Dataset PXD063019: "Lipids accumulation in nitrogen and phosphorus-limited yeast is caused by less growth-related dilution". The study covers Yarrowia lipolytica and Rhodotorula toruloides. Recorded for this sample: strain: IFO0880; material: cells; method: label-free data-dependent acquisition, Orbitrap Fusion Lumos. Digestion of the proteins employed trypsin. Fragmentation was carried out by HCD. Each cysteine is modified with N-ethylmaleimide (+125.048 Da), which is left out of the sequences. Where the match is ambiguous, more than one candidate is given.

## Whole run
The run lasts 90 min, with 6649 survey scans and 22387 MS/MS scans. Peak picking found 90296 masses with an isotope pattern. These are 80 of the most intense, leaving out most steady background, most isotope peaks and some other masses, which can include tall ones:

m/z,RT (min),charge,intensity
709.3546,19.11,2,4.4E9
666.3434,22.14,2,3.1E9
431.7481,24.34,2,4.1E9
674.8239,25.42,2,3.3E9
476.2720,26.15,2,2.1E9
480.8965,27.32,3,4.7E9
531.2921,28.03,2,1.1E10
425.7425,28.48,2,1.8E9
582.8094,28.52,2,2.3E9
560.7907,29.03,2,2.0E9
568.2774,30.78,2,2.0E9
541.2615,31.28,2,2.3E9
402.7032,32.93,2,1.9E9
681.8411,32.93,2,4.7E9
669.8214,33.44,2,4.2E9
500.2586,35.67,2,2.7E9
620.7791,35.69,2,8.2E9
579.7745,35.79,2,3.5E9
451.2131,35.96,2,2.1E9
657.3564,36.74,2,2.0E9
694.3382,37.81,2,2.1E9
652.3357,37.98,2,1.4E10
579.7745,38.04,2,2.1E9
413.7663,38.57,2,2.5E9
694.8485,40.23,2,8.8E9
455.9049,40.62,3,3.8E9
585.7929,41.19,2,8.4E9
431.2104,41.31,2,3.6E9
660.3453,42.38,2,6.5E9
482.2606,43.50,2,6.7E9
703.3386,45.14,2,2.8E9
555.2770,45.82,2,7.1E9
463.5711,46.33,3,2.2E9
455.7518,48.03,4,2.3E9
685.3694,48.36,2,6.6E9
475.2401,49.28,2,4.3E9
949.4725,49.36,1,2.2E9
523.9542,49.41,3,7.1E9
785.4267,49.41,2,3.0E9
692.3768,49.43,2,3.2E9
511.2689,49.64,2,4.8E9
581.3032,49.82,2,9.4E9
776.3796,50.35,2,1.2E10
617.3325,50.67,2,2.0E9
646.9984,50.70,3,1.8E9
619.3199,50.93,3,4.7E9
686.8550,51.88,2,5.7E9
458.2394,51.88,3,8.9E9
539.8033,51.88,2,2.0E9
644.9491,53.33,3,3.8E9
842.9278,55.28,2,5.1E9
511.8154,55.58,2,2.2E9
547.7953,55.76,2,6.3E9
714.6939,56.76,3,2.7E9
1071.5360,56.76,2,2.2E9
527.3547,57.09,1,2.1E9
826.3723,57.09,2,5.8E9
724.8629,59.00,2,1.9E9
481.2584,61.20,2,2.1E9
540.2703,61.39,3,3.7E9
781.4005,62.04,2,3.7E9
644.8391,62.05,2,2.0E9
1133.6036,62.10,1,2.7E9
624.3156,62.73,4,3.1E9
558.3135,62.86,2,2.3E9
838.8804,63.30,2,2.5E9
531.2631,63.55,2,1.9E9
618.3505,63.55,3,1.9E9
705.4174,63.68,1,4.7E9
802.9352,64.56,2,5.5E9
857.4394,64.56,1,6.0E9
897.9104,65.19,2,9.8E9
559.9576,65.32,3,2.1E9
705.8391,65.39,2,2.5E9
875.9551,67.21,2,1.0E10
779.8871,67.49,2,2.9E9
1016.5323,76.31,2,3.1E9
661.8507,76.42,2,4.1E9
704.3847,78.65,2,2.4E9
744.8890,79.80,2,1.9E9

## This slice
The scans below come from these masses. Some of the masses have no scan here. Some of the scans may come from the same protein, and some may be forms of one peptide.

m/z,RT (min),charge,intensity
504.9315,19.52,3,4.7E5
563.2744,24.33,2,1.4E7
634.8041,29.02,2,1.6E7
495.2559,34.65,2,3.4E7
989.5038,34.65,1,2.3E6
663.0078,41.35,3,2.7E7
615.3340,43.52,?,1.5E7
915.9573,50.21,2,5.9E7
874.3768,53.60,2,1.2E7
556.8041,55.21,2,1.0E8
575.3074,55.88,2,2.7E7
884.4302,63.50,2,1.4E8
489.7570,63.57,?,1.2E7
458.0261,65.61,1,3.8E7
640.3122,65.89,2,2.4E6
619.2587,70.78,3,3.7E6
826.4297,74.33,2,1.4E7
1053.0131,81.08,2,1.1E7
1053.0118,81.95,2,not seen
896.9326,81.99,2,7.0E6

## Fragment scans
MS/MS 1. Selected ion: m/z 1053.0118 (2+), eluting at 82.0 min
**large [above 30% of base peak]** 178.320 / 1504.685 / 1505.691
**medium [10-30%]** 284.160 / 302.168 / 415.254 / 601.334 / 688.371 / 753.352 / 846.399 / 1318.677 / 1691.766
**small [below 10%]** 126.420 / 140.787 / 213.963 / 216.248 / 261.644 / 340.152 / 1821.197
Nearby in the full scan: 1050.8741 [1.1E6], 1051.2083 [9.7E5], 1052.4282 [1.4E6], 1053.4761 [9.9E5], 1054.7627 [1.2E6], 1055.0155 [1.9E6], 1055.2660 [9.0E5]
First choice: STLLWPSSEDDSVPAFTPR
Est. probability: 60%
Labelled peaks: 688.371 -> y6, 1504.685 -> y14, 302.168 -> b3 +STL, 415.254 -> b4 +L, 601.334 -> b5 +W, 284.160 -> b3-H2O

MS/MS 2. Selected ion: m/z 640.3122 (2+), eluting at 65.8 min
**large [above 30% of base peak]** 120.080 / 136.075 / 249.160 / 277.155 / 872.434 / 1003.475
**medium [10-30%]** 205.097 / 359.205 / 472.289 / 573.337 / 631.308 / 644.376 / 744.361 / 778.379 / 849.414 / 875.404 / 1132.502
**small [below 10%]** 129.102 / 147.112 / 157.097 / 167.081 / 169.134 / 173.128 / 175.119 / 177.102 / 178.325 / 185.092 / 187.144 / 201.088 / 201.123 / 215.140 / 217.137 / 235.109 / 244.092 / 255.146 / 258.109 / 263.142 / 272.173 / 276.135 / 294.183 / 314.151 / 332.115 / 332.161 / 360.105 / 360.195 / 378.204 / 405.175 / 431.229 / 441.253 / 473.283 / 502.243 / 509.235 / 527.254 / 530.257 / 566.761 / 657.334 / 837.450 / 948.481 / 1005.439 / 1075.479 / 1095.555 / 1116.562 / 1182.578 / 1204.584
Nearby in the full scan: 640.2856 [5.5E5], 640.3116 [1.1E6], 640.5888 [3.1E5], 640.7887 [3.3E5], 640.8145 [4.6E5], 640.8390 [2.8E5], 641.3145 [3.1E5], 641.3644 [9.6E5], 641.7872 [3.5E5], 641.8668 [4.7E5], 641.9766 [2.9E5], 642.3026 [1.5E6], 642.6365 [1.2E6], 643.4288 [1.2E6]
First choice: YLMCATLSPR
Est. probability: 99%
Labelled peaks: 175.119 -> y1 +R, 272.173 -> y2 +P, 359.205 -> y3 +S, 472.289 -> y4 +L, 573.337 -> y5 +T, 644.376 -> y6 +A, 872.434 -> y7 +C, 1003.475 -> y8 +M, 502.243 -> y8++, 1116.562 -> y9 +L, 277.155 -> b2 +YL, 255.146 -> y2-NH3, 249.160 -> a2, 631.308 -> precursor-H2O++, 157.097 -> internal-SP-CO, 167.081 -> internal-SP-H2O, 173.128 -> internal-LS-CO, 185.092 -> internal-SP, 187.144 -> internal-TL-CO, 201.123 -> internal-LS, 215.140 -> internal-TL, 360.105 -> internal-MC, 136.075 -> imm Y

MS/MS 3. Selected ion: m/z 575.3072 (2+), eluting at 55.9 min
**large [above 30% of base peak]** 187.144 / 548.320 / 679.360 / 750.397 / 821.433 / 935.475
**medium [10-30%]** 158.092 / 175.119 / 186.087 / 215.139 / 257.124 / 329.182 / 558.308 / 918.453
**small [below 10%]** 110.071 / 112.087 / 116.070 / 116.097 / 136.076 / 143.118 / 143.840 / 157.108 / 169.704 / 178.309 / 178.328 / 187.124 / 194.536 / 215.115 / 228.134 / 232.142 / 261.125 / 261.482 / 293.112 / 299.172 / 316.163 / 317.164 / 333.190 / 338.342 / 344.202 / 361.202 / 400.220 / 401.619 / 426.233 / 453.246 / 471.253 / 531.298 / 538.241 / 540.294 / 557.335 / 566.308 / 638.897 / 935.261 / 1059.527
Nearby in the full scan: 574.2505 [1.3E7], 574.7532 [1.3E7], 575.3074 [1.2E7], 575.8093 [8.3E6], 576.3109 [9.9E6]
First choice: TLNAAMPYIR
Est. probability: 99%
Labelled peaks: 175.119 -> y1 +R, 548.320 -> y4 +PYI, 679.360 -> y5 +M, 750.397 -> y6 +A, 821.433 -> y7 +A, 935.475 -> y8 +N, 215.139 -> b2 +TL, 329.182 -> b3 +N, 400.220 -> b4 +A, 471.253 -> b5 +A, 157.108 -> y1-H2O, 158.092 -> y1-NH3, 918.453 -> y8-NH3, 453.246 -> b5-H2O, 187.144 -> a2, 566.308 -> precursor-H2O++, 186.087 -> internal-NA, 228.134 -> internal-LN, 257.124 -> internal-NAA, 261.125 -> internal-PY, 299.172 -> internal-LNA, 112.087 -> imm R-NH3, 136.076 -> imm Y

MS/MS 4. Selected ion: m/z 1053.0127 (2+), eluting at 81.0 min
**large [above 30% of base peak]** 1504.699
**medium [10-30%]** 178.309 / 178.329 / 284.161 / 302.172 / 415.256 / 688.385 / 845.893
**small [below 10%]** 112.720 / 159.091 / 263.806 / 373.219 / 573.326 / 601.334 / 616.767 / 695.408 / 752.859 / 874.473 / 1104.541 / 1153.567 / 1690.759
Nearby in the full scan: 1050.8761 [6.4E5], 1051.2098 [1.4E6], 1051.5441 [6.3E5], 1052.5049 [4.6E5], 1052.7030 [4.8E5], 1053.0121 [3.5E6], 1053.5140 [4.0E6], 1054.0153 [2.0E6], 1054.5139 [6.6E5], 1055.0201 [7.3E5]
First choice: STLLWPSSEDDSVPAFTPR
Est. probability: 90%
Labelled peaks: 373.219 -> y3 +TPR, 688.385 -> y6 +PAF, 874.473 -> y8 +SV, 1104.541 -> y10 +DD, 1504.699 -> y14, 752.859 -> y14++, 1690.759 -> y15 +W, 845.893 -> y15++, 302.172 -> b3 +STL, 415.256 -> b4 +L, 601.334 -> b5 +W, 573.326 -> y5-H2O, 284.161 -> b3-H2O, 159.091 -> imm W

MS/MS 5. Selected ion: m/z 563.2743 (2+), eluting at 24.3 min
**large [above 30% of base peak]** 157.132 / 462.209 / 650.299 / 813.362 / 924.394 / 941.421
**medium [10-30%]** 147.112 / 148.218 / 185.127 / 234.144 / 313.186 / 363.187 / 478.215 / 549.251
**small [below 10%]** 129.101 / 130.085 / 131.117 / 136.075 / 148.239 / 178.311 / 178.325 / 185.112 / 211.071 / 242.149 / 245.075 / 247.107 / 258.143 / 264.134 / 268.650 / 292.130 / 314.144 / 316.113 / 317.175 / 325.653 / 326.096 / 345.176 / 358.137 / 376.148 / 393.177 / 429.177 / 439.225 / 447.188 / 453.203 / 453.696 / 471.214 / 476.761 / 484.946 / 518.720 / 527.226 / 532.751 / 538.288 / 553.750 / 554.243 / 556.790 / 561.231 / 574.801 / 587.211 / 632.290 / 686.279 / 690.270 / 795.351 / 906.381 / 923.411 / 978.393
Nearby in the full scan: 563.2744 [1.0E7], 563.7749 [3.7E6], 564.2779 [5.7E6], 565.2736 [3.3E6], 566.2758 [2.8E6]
First choice: ALQYTADESK
Est. probability: 99%
Labelled peaks: 147.112 -> y1 +K, 234.144 -> y2 +S, 363.187 -> y3 +E, 478.215 -> y4 +D, 549.251 -> y5 +A, 650.299 -> y6 +T, 325.653 -> y6++, 813.362 -> y7 +Y, 941.421 -> y8 +Q, 471.214 -> y8++, 185.127 -> b2 +AL, 313.186 -> b3 +Q, 129.101 -> y1-H2O, 130.085 -> y1-NH3, 345.176 -> y3-H2O, 632.290 -> y6-H2O, 795.351 -> y7-H2O, 923.411 -> y8-H2O, 924.394 -> y8-NH3, 462.209 -> y8-H2O++, 157.132 -> a2, 242.149 -> internal-LQ, 245.075 -> internal-DE, 264.134 -> internal-QY-CO, 292.130 -> internal-QY, 316.113 -> internal-ADE, 393.177 -> internal-QYT, 136.075 -> imm Y

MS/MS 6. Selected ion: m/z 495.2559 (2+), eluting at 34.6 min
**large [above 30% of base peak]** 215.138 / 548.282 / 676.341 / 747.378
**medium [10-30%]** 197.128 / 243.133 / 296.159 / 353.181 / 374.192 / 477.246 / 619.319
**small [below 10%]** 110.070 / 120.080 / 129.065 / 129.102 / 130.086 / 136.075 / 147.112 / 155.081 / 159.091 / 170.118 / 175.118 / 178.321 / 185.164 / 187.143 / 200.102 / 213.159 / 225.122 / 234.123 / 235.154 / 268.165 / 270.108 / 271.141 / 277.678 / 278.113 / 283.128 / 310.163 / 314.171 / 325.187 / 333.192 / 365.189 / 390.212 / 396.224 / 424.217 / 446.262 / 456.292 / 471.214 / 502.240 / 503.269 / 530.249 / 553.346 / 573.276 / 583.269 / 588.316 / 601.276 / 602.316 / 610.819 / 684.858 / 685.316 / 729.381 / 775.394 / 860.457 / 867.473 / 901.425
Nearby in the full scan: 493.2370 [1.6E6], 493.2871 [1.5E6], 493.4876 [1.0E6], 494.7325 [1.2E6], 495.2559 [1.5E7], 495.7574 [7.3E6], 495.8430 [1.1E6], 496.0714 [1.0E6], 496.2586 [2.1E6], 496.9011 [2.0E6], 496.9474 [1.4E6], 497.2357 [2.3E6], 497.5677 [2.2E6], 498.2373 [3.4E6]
First choice: EIAGAASGWK
Est. probability: 99%
Labelled peaks: 147.112 -> y1 +K, 333.192 -> y2 +W, 390.212 -> y3 +G, 477.246 -> y4 +S, 548.282 -> y5 +A, 619.319 -> y6 +A, 310.163 -> y6++, 676.341 -> y7 +G, 747.378 -> y8 +A, 374.192 -> y8++, 860.457 -> y9 +I, 243.133 -> b2 +EI, 314.171 -> b3 +A, 129.102 -> y1-H2O, 130.086 -> y1-NH3, 365.189 -> y8-H2O++, 225.122 -> b2-H2O, 296.159 -> b3-H2O, 353.181 -> b4-H2O, 424.217 -> b5-H2O, 215.138 -> a2, 129.065 -> internal-AG, 200.102 -> internal-AGA, 271.141 -> internal-AGAA, 159.091 -> imm W

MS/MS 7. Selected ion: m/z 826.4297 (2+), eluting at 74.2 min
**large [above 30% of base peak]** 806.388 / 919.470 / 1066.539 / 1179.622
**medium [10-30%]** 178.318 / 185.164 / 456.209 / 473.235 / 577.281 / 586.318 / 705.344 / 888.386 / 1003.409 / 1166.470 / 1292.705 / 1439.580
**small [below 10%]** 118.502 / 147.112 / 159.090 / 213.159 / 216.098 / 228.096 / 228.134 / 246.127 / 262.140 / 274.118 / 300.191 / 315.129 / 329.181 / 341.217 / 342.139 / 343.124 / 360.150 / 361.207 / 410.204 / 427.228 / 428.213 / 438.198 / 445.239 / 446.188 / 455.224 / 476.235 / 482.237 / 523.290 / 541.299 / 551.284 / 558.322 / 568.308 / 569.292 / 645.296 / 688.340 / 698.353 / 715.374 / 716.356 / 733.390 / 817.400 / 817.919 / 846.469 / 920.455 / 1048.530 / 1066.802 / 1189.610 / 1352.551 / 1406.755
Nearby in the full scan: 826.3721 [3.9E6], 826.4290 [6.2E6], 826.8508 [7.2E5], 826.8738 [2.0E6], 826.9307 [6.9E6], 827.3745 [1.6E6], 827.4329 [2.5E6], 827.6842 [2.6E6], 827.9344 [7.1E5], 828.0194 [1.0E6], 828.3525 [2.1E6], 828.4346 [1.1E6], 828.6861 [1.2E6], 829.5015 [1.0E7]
First choice: SGTNLLFLTQTDVDK
Est. probability: 99%
Labelled peaks: 147.112 -> y1 +K, 262.140 -> y2 +D, 361.207 -> y3 +V, 476.235 -> y4 +D, 577.281 -> y5 +T, 705.344 -> y6 +Q, 806.388 -> y7 +T, 919.470 -> y8 +L, 1066.539 -> y9 +F, 1179.622 -> y10 +L, 1292.705 -> y11 +L, 1406.755 -> y12 +N, 360.150 -> b4, 473.235 -> b5 +L, 586.318 -> b6 +L, 733.390 -> b7 +F, 846.469 -> b8 +L, 1048.530 -> y9-H2O, 228.096 -> b3-H2O, 342.139 -> b4-H2O, 343.124 -> b4-NH3, 455.224 -> b5-H2O, 456.209 -> b5-NH3, 568.308 -> b6-H2O, 569.292 -> b6-NH3, 715.374 -> b7-H2O, 716.356 -> b7-NH3, 445.239 -> a5, 558.322 -> a6, 817.919 -> precursor-NH3++, 216.098 -> internal-TN, 228.134 -> internal-NL, 329.181 -> internal-TNL, 341.217 -> internal-NLL, 446.188 -> internal-TQTD
Further peaks fit a co-eluting peptide: LVSWYDNEYGYSR/2 at m/z 826.37, with 213.159 -> b2, 300.191 -> b3, 482.237 -> y4, 645.296 -> y5, 888.386 -> y7, 1003.409 -> y8, 1166.470 -> y9, 1352.551 -> y10, 1439.580 -> y11

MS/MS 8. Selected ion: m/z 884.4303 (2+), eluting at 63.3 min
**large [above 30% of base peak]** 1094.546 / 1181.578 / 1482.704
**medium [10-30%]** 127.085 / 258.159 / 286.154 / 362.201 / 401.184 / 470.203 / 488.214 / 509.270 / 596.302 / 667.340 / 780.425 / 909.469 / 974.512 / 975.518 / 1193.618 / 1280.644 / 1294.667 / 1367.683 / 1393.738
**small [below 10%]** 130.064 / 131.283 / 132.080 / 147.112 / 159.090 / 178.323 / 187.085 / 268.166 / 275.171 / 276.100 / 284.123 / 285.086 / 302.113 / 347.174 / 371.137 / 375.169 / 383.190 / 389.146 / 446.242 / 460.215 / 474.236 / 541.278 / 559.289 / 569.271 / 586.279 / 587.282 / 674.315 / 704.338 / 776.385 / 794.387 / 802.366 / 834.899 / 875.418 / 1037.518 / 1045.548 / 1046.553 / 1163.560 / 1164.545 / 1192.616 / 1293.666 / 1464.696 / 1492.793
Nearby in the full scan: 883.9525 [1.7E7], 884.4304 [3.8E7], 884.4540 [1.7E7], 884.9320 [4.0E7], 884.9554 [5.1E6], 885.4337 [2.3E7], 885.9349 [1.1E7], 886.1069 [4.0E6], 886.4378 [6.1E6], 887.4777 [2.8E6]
First choice: VWDSVSGQELASFSQK
Est. probability: 99%
Labelled peaks: 147.112 -> y1 +K, 275.171 -> y2 +Q, 362.201 -> y3 +S, 509.270 -> y4 +F, 596.302 -> y5 +S, 667.340 -> y6 +A, 780.425 -> y7 +L, 909.469 -> y8 +E, 1037.518 -> y9 +Q, 1094.546 -> y10 +G, 1181.578 -> y11 +S, 1280.644 -> y12 +V, 1367.683 -> y13 +S, 1482.704 -> y14 +D, 834.899 -> y15++ +W, 286.154 -> b2 +VW, 401.184 -> b3 +D, 488.214 -> b4 +S, 587.282 -> b5 +V, 674.315 -> b6 +S, 1163.560 -> y11-H2O, 1164.545 -> y11-NH3, 1464.696 -> y14-H2O, 470.203 -> b4-H2O, 569.271 -> b5-H2O, 258.159 -> a2, 460.215 -> a4, 559.289 -> a5, 875.418 -> precursor-H2O++, 302.113 -> internal-WD, 371.137 -> internal-WDS-H2O, 389.146 -> internal-WDS, 159.090 -> imm W
Further peaks fit a co-eluting peptide: AGM[Oxidation]VVTFAPSNVTTEVK/2 at m/z 883.95, with 276.100 -> b3, 375.169 -> b4, 474.236 -> b5, 974.512 -> y9, 1045.548 -> y10, 1192.616 -> y11, 1293.666 -> y12

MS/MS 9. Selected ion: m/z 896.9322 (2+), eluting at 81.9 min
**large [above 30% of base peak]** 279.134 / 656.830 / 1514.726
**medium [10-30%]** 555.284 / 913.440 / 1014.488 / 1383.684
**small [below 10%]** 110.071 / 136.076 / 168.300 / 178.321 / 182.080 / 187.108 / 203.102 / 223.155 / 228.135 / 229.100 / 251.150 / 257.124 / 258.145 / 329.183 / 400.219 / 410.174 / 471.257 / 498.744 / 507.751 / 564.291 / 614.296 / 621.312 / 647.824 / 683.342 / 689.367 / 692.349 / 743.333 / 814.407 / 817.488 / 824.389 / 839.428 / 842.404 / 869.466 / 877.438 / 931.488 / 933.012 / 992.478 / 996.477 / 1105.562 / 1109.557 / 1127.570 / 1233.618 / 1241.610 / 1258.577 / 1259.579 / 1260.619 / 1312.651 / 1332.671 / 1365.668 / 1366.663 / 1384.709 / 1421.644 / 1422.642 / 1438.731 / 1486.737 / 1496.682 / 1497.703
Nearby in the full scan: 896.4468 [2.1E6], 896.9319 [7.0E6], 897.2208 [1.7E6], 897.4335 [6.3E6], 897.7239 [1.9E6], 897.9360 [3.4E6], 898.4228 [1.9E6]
First choice: HITFDEVATLNAAMPY
Est. probability: 99%
Labelled peaks: 182.080 -> y1 +Y, 279.134 -> y2 +P, 410.174 -> y3 +M, 251.150 -> b2 +HI, 614.296 -> b5 +TFD, 743.333 -> b6 +E, 842.404 -> b7 +V, 913.440 -> b8 +A, 1014.488 -> b9 +T, 507.751 -> b9++, 1127.570 -> b10 +L, 564.291 -> b10++, 1241.610 -> b11 +N, 621.312 -> b11++, 1312.651 -> b12 +A, 656.830 -> b12++, 1383.684 -> b13 +A, 692.349 -> b13++, 1514.726 -> b14 +M, 824.389 -> b7-H2O, 996.477 -> b9-H2O, 498.744 -> b9-H2O++, 1109.557 -> b10-H2O, 555.284 -> b10-H2O++, 647.824 -> b12-H2O++, 1365.668 -> b13-H2O, 1366.663 -> b13-NH3, 683.342 -> b13-H2O++, 1497.703 -> b14-NH3, 223.155 -> a2, 814.407 -> a7, 1486.737 -> a14, 228.135 -> internal-LN, 229.100 -> internal-MP, 257.124 -> internal-NAA, 329.183 -> internal-TLN, 400.219 -> internal-ATLN, 110.071 -> imm H, 136.076 -> imm Y

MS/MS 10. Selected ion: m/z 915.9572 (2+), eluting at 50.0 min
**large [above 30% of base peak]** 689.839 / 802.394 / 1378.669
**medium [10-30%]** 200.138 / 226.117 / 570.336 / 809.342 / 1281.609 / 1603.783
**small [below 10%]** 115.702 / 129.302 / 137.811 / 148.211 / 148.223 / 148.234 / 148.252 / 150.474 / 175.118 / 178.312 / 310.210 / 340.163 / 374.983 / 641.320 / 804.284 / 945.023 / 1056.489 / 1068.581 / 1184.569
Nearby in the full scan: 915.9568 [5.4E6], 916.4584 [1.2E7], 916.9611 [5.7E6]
First choice: NIPGAPPGAGQGEDPLANR
Est. probability: 90%
Labelled peaks: 175.118 -> y1 +R, 570.336 -> y5, 1184.569 -> y12, 1281.609 -> y13 +P, 641.320 -> y13++, 1378.669 -> y14 +P, 689.839 -> y14++, 1603.783 -> y17 +PGA, 802.394 -> y17++, 200.138 -> a2, 226.117 -> internal-PGA

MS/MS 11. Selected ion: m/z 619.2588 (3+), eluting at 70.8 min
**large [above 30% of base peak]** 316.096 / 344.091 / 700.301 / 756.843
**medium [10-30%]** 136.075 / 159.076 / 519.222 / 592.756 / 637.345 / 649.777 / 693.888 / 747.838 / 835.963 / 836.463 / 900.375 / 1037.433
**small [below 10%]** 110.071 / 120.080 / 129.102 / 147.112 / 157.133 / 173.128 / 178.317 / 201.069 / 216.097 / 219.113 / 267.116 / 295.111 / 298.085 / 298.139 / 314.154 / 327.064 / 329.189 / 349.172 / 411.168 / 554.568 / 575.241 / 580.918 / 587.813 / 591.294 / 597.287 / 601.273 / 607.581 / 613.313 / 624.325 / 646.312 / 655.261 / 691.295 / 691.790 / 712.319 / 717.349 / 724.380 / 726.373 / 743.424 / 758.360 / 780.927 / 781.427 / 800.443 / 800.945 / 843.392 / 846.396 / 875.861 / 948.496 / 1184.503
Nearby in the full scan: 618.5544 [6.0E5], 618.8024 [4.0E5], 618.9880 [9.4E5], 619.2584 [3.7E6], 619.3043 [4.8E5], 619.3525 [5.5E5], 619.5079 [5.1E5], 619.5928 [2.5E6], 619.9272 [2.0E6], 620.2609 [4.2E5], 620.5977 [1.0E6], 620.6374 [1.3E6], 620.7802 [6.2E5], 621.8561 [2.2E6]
First choice: none found

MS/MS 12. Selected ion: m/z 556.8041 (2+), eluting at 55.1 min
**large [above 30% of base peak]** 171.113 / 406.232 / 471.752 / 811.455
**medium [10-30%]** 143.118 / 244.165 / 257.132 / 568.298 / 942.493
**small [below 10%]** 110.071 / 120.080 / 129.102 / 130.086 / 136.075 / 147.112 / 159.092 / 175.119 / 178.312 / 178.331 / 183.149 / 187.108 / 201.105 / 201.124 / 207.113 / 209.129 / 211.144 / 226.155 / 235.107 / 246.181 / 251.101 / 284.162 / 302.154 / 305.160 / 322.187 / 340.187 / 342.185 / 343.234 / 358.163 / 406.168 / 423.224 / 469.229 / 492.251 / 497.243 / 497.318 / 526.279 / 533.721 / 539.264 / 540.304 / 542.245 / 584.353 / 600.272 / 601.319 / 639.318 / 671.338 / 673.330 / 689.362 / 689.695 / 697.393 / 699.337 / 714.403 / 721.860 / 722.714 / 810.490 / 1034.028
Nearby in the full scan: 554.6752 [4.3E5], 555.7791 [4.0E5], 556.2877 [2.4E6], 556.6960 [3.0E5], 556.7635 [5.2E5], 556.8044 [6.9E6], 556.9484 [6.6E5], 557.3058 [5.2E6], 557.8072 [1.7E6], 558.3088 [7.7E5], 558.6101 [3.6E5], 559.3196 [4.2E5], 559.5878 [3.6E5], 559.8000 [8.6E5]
First choice: AVMPLEEVPK
Est. probability: 99%
Labelled peaks: 147.112 -> y1 +K, 244.165 -> y2 +P, 343.234 -> y3 +V, 601.319 -> y5 +EE, 714.403 -> y6 +L, 811.455 -> y7 +P, 406.232 -> y7++, 942.493 -> y8 +M, 471.752 -> y8++, 171.113 -> b2 +AV, 302.154 -> b3 +M, 129.102 -> y1-H2O, 130.086 -> y1-NH3, 226.155 -> y2-H2O, 143.118 -> a2, 183.149 -> internal-PL-CO, 211.144 -> internal-PL, 340.187 -> internal-PLE, 342.185 -> internal-MPL, 358.163 -> internal-EEV, 469.229 -> internal-PLEE, 568.298 -> internal-PLEEV

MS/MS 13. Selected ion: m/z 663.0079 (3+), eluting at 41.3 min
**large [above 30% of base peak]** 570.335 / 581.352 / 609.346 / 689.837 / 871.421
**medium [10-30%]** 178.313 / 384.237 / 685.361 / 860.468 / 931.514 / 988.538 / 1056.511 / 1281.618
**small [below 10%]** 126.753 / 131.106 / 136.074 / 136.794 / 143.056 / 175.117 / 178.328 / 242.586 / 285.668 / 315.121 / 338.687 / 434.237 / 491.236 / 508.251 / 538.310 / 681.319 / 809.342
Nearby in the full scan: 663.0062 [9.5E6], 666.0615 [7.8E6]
Against scan 10, the neutral mass is about 156.10 Da heavier. The peaks in common include that scan's y1, y5, y13 and y14++.
First choice: RNIPGAPPGAGQGEDPLANR
Est. probability: 99%
Labelled peaks: 175.117 -> y1 +R, 570.335 -> y5, 285.668 -> y5++, 685.361 -> y6 +D, 871.421 -> y8 +GE, 1056.511 -> y10 +GQ, 1281.618 -> y13 +PGA, 689.837 -> y14++ +P, 384.237 -> b3 +RNI, 538.310 -> b5 +PG, 609.346 -> b6 +A, 860.468 -> b9 +PPG, 931.514 -> b10 +A, 988.538 -> b11 +G, 491.236 -> y9-H2O++, 681.319 -> y14-NH3++, 581.352 -> a6, 508.251 -> internal-PPGAGQ

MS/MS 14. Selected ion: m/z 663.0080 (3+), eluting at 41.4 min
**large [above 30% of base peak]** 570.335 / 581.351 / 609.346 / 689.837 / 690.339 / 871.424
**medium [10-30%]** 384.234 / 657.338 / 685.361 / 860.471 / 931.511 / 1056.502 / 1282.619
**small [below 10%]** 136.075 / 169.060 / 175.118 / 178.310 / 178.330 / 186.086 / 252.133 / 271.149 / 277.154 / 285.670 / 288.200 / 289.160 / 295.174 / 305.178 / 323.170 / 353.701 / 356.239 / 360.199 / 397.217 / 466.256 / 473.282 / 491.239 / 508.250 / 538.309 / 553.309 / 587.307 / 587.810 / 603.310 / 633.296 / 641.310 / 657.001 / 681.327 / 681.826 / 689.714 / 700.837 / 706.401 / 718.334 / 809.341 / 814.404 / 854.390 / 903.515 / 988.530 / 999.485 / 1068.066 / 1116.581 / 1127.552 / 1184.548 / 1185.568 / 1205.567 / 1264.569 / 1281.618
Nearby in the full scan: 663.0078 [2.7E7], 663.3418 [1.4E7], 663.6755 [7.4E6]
Same precursor as scan 13 and at about the same time. The peaks in common include scan 13's y1, y5, y5++, y6, y8, y10, y13 and y14++.
First choice: RNIPGAPPGAGQGEDPLANR
Est. probability: 99%
Labelled peaks: 175.118 -> y1 +R, 289.160 -> y2 +N, 360.199 -> y3 +A, 473.282 -> y4 +L, 570.335 -> y5 +P, 285.670 -> y5++, 685.361 -> y6 +D, 814.404 -> y7 +E, 871.424 -> y8 +G, 999.485 -> y9 +Q, 1056.502 -> y10 +G, 1127.552 -> y11 +A, 1184.548 -> y12 +G, 1281.618 -> y13 +P, 641.310 -> y13++, 689.837 -> y14++ +P, 271.149 -> b2 +RN, 384.234 -> b3 +I, 538.309 -> b5 +PG, 609.346 -> b6 +A, 305.178 -> b6++, 706.401 -> b7 +P, 353.701 -> b7++, 860.471 -> b9 +PG, 931.511 -> b10 +A, 466.256 -> b10++, 988.530 -> b11 +G, 1116.581 -> b12 +Q, 587.307 -> b13++ +G, 553.309 -> y5-NH3, 277.154 -> y5-NH3++, 854.390 -> y8-NH3, 491.239 -> y9-H2O++, 681.327 -> y14-NH3++, 700.837 -> b15-NH3++, 356.239 -> a3, 581.351 -> a6, 903.515 -> a10, 657.001 -> precursor-H2O+++, 657.338 -> precursor-NH3+++, 186.086 -> internal-GQ, 252.133 -> internal-PPG, 323.170 -> internal-PGAP, 508.250 -> internal-PPGAGQ, 587.810 -> b13++ iso1, 681.826 -> y14-NH3++ iso1, 690.339 -> y14++ iso1, 1282.619 -> y13 iso1

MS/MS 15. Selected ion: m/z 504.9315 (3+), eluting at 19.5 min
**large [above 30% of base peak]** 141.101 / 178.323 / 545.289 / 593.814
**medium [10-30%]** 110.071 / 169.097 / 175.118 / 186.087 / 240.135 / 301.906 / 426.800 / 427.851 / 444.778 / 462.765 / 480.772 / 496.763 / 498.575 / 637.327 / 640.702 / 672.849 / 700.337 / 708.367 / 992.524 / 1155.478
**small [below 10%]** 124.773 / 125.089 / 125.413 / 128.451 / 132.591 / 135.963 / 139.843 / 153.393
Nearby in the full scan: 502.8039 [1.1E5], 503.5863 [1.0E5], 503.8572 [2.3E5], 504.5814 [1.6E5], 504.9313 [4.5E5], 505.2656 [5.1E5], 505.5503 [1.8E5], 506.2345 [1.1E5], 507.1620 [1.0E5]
First choice: PAASPPPHAEAAPATK
Est. probability: 90%
Labelled peaks: 992.524 -> y10, 496.763 -> y10++, 545.289 -> y11++ +P, 593.814 -> y12++ +P, 637.327 -> y13++ +S, 672.849 -> y14++ +A, 708.367 -> y15++ +A, 169.097 -> b2 +PA, 240.135 -> b3 +A, 141.101 -> a2, 110.071 -> imm H

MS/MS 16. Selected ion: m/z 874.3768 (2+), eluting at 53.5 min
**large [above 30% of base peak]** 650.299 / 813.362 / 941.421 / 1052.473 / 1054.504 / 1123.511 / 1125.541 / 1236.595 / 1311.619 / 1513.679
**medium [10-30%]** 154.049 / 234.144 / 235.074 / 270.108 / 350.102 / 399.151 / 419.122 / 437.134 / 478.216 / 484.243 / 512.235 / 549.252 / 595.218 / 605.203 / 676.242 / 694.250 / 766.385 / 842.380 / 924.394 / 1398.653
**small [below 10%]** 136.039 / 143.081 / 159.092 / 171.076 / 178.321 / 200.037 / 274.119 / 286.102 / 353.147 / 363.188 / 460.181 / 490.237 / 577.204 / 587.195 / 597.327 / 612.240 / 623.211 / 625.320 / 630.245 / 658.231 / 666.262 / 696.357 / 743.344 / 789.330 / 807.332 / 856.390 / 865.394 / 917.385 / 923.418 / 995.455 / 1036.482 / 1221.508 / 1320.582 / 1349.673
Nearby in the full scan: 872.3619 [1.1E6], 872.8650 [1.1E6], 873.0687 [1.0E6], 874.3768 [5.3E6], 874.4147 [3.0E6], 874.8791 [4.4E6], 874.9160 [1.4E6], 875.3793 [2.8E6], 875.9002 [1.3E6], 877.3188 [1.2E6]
Against scan 5, this peptide measures about 622.20 Da heavier. The peaks in common include that scan's y2, y3, y4, y5, y6, y7 and y8. Moved by the same mass: that scan's b2 to 807.332 (b7 here).
First choice: SM[Oxidation]DSWALQYTADESK
Est. probability: 99%
Labelled peaks: 234.144 -> y2 +SK, 363.188 -> y3 +E, 478.216 -> y4 +D, 549.252 -> y5 +A, 650.299 -> y6 +T, 813.362 -> y7 +Y, 941.421 -> y8 +Q, 1054.504 -> y9 +L, 1125.541 -> y10 +A, 1311.619 -> y11 +W, 1398.653 -> y12 +S, 1513.679 -> y13 +D, 235.074 -> b2 +SM[Oxidation], 350.102 -> b3 +D, 437.134 -> b4 +S, 623.211 -> b5 +W, 694.250 -> b6 +A, 807.332 -> b7 +L, 923.418 -> y8-H2O, 924.394 -> y8-NH3, 171.076 -> b2-CH4SO, 286.102 -> b3-CH4SO, 419.122 -> b4-H2O, 605.203 -> b5-H2O, 676.242 -> b6-H2O, 789.330 -> b7-H2O, 917.385 -> b8-H2O, 595.218 -> a5, 842.380 -> precursor-CH4SO++, 274.119 -> internal-SW, 460.181 -> internal-DSWA, 159.092 -> imm W

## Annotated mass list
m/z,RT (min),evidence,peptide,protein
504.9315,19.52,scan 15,PAASPPPHAEAAPATK,RED-like N-terminal domain-containing protein (A0A0K3CBE8)
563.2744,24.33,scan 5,ALQYTADESK,Eukaryotic translation initiation factor 2A (A0A0K3CAE2)
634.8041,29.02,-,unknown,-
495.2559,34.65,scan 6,EIAGAASGWK,RED-like N-terminal domain-containing protein (A0A0K3CBE8)
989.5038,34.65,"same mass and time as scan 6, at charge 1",EIAGAASGWK,RED-like N-terminal domain-containing protein (A0A0K3CBE8)
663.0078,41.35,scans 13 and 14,RNIPGAPPGAGQGEDPLANR,Eukaryotic translation initiation factor 2A (A0A0K3CAE2)
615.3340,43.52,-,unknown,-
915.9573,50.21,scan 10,NIPGAPPGAGQGEDPLANR,Eukaryotic translation initiation factor 2A (A0A0K3CAE2)
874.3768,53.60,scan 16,SM[Oxidation]DSWALQYTADESK,Eukaryotic translation initiation factor 2A (A0A0K3CAE2)
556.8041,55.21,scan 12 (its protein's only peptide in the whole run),AVMPLEEVPK,Methionine aminopeptidase (A0A0K3CER6) (rests on one peptide)
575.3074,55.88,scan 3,TLNAAMPYIR,leucine--tRNA ligase (A0A0K3CMW6)
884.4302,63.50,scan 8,VWDSVSGQELASFSQK,Eukaryotic translation initiation factor 2A (A0A0K3CAE2)
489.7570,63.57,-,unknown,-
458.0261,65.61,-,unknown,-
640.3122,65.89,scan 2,YLMCATLSPR,Eukaryotic translation initiation factor 2A (A0A0K3CAE2)
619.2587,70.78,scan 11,unknown,-
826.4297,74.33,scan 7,SGTNLLFLTQTDVDK,Eukaryotic translation initiation factor 2A (A0A0K3CAE2)
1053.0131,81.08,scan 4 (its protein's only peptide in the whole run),STLLWPSSEDDSVPAFTPR,FYVE zinc finger-domain containing protein (A0A2T0A8J8) (rests on one peptide)
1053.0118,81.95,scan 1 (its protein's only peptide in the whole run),STLLWPSSEDDSVPAFTPR (uncertain),"FYVE zinc finger-domain containing protein (A0A2T0A8J8), if the peptide is right (rests on one peptide)"
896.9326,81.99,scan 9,HITFDEVATLNAAMPY,leucine--tRNA ligase (A0A0K3CMW6)

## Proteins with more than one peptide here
- Scans 2, 5, 7, 8, 10, 13, 14 and 16: 7 peptides of Eukaryotic translation initiation factor 2A (FGENESH: predicted gene_2.535, A0A0K3CAE2). These scans cover residues 110-140, 227-241, 368-377 and 499-518 of its 622 residues.
- Scans 3 and 9: 2 peptides of leucine--tRNA ligase (FGENESH: predicted gene_12.68, A0A0K3CMW6). These scans cover residues 1058-1075 of its 1120 residues.
- Scans 6 and 15: 2 peptides of RED-like N-terminal domain-containing protein (FGENESH: predicted gene_1.322, A0A0K3CBE8). These scans cover residues 227-236 and 319-334 of its 472 residues.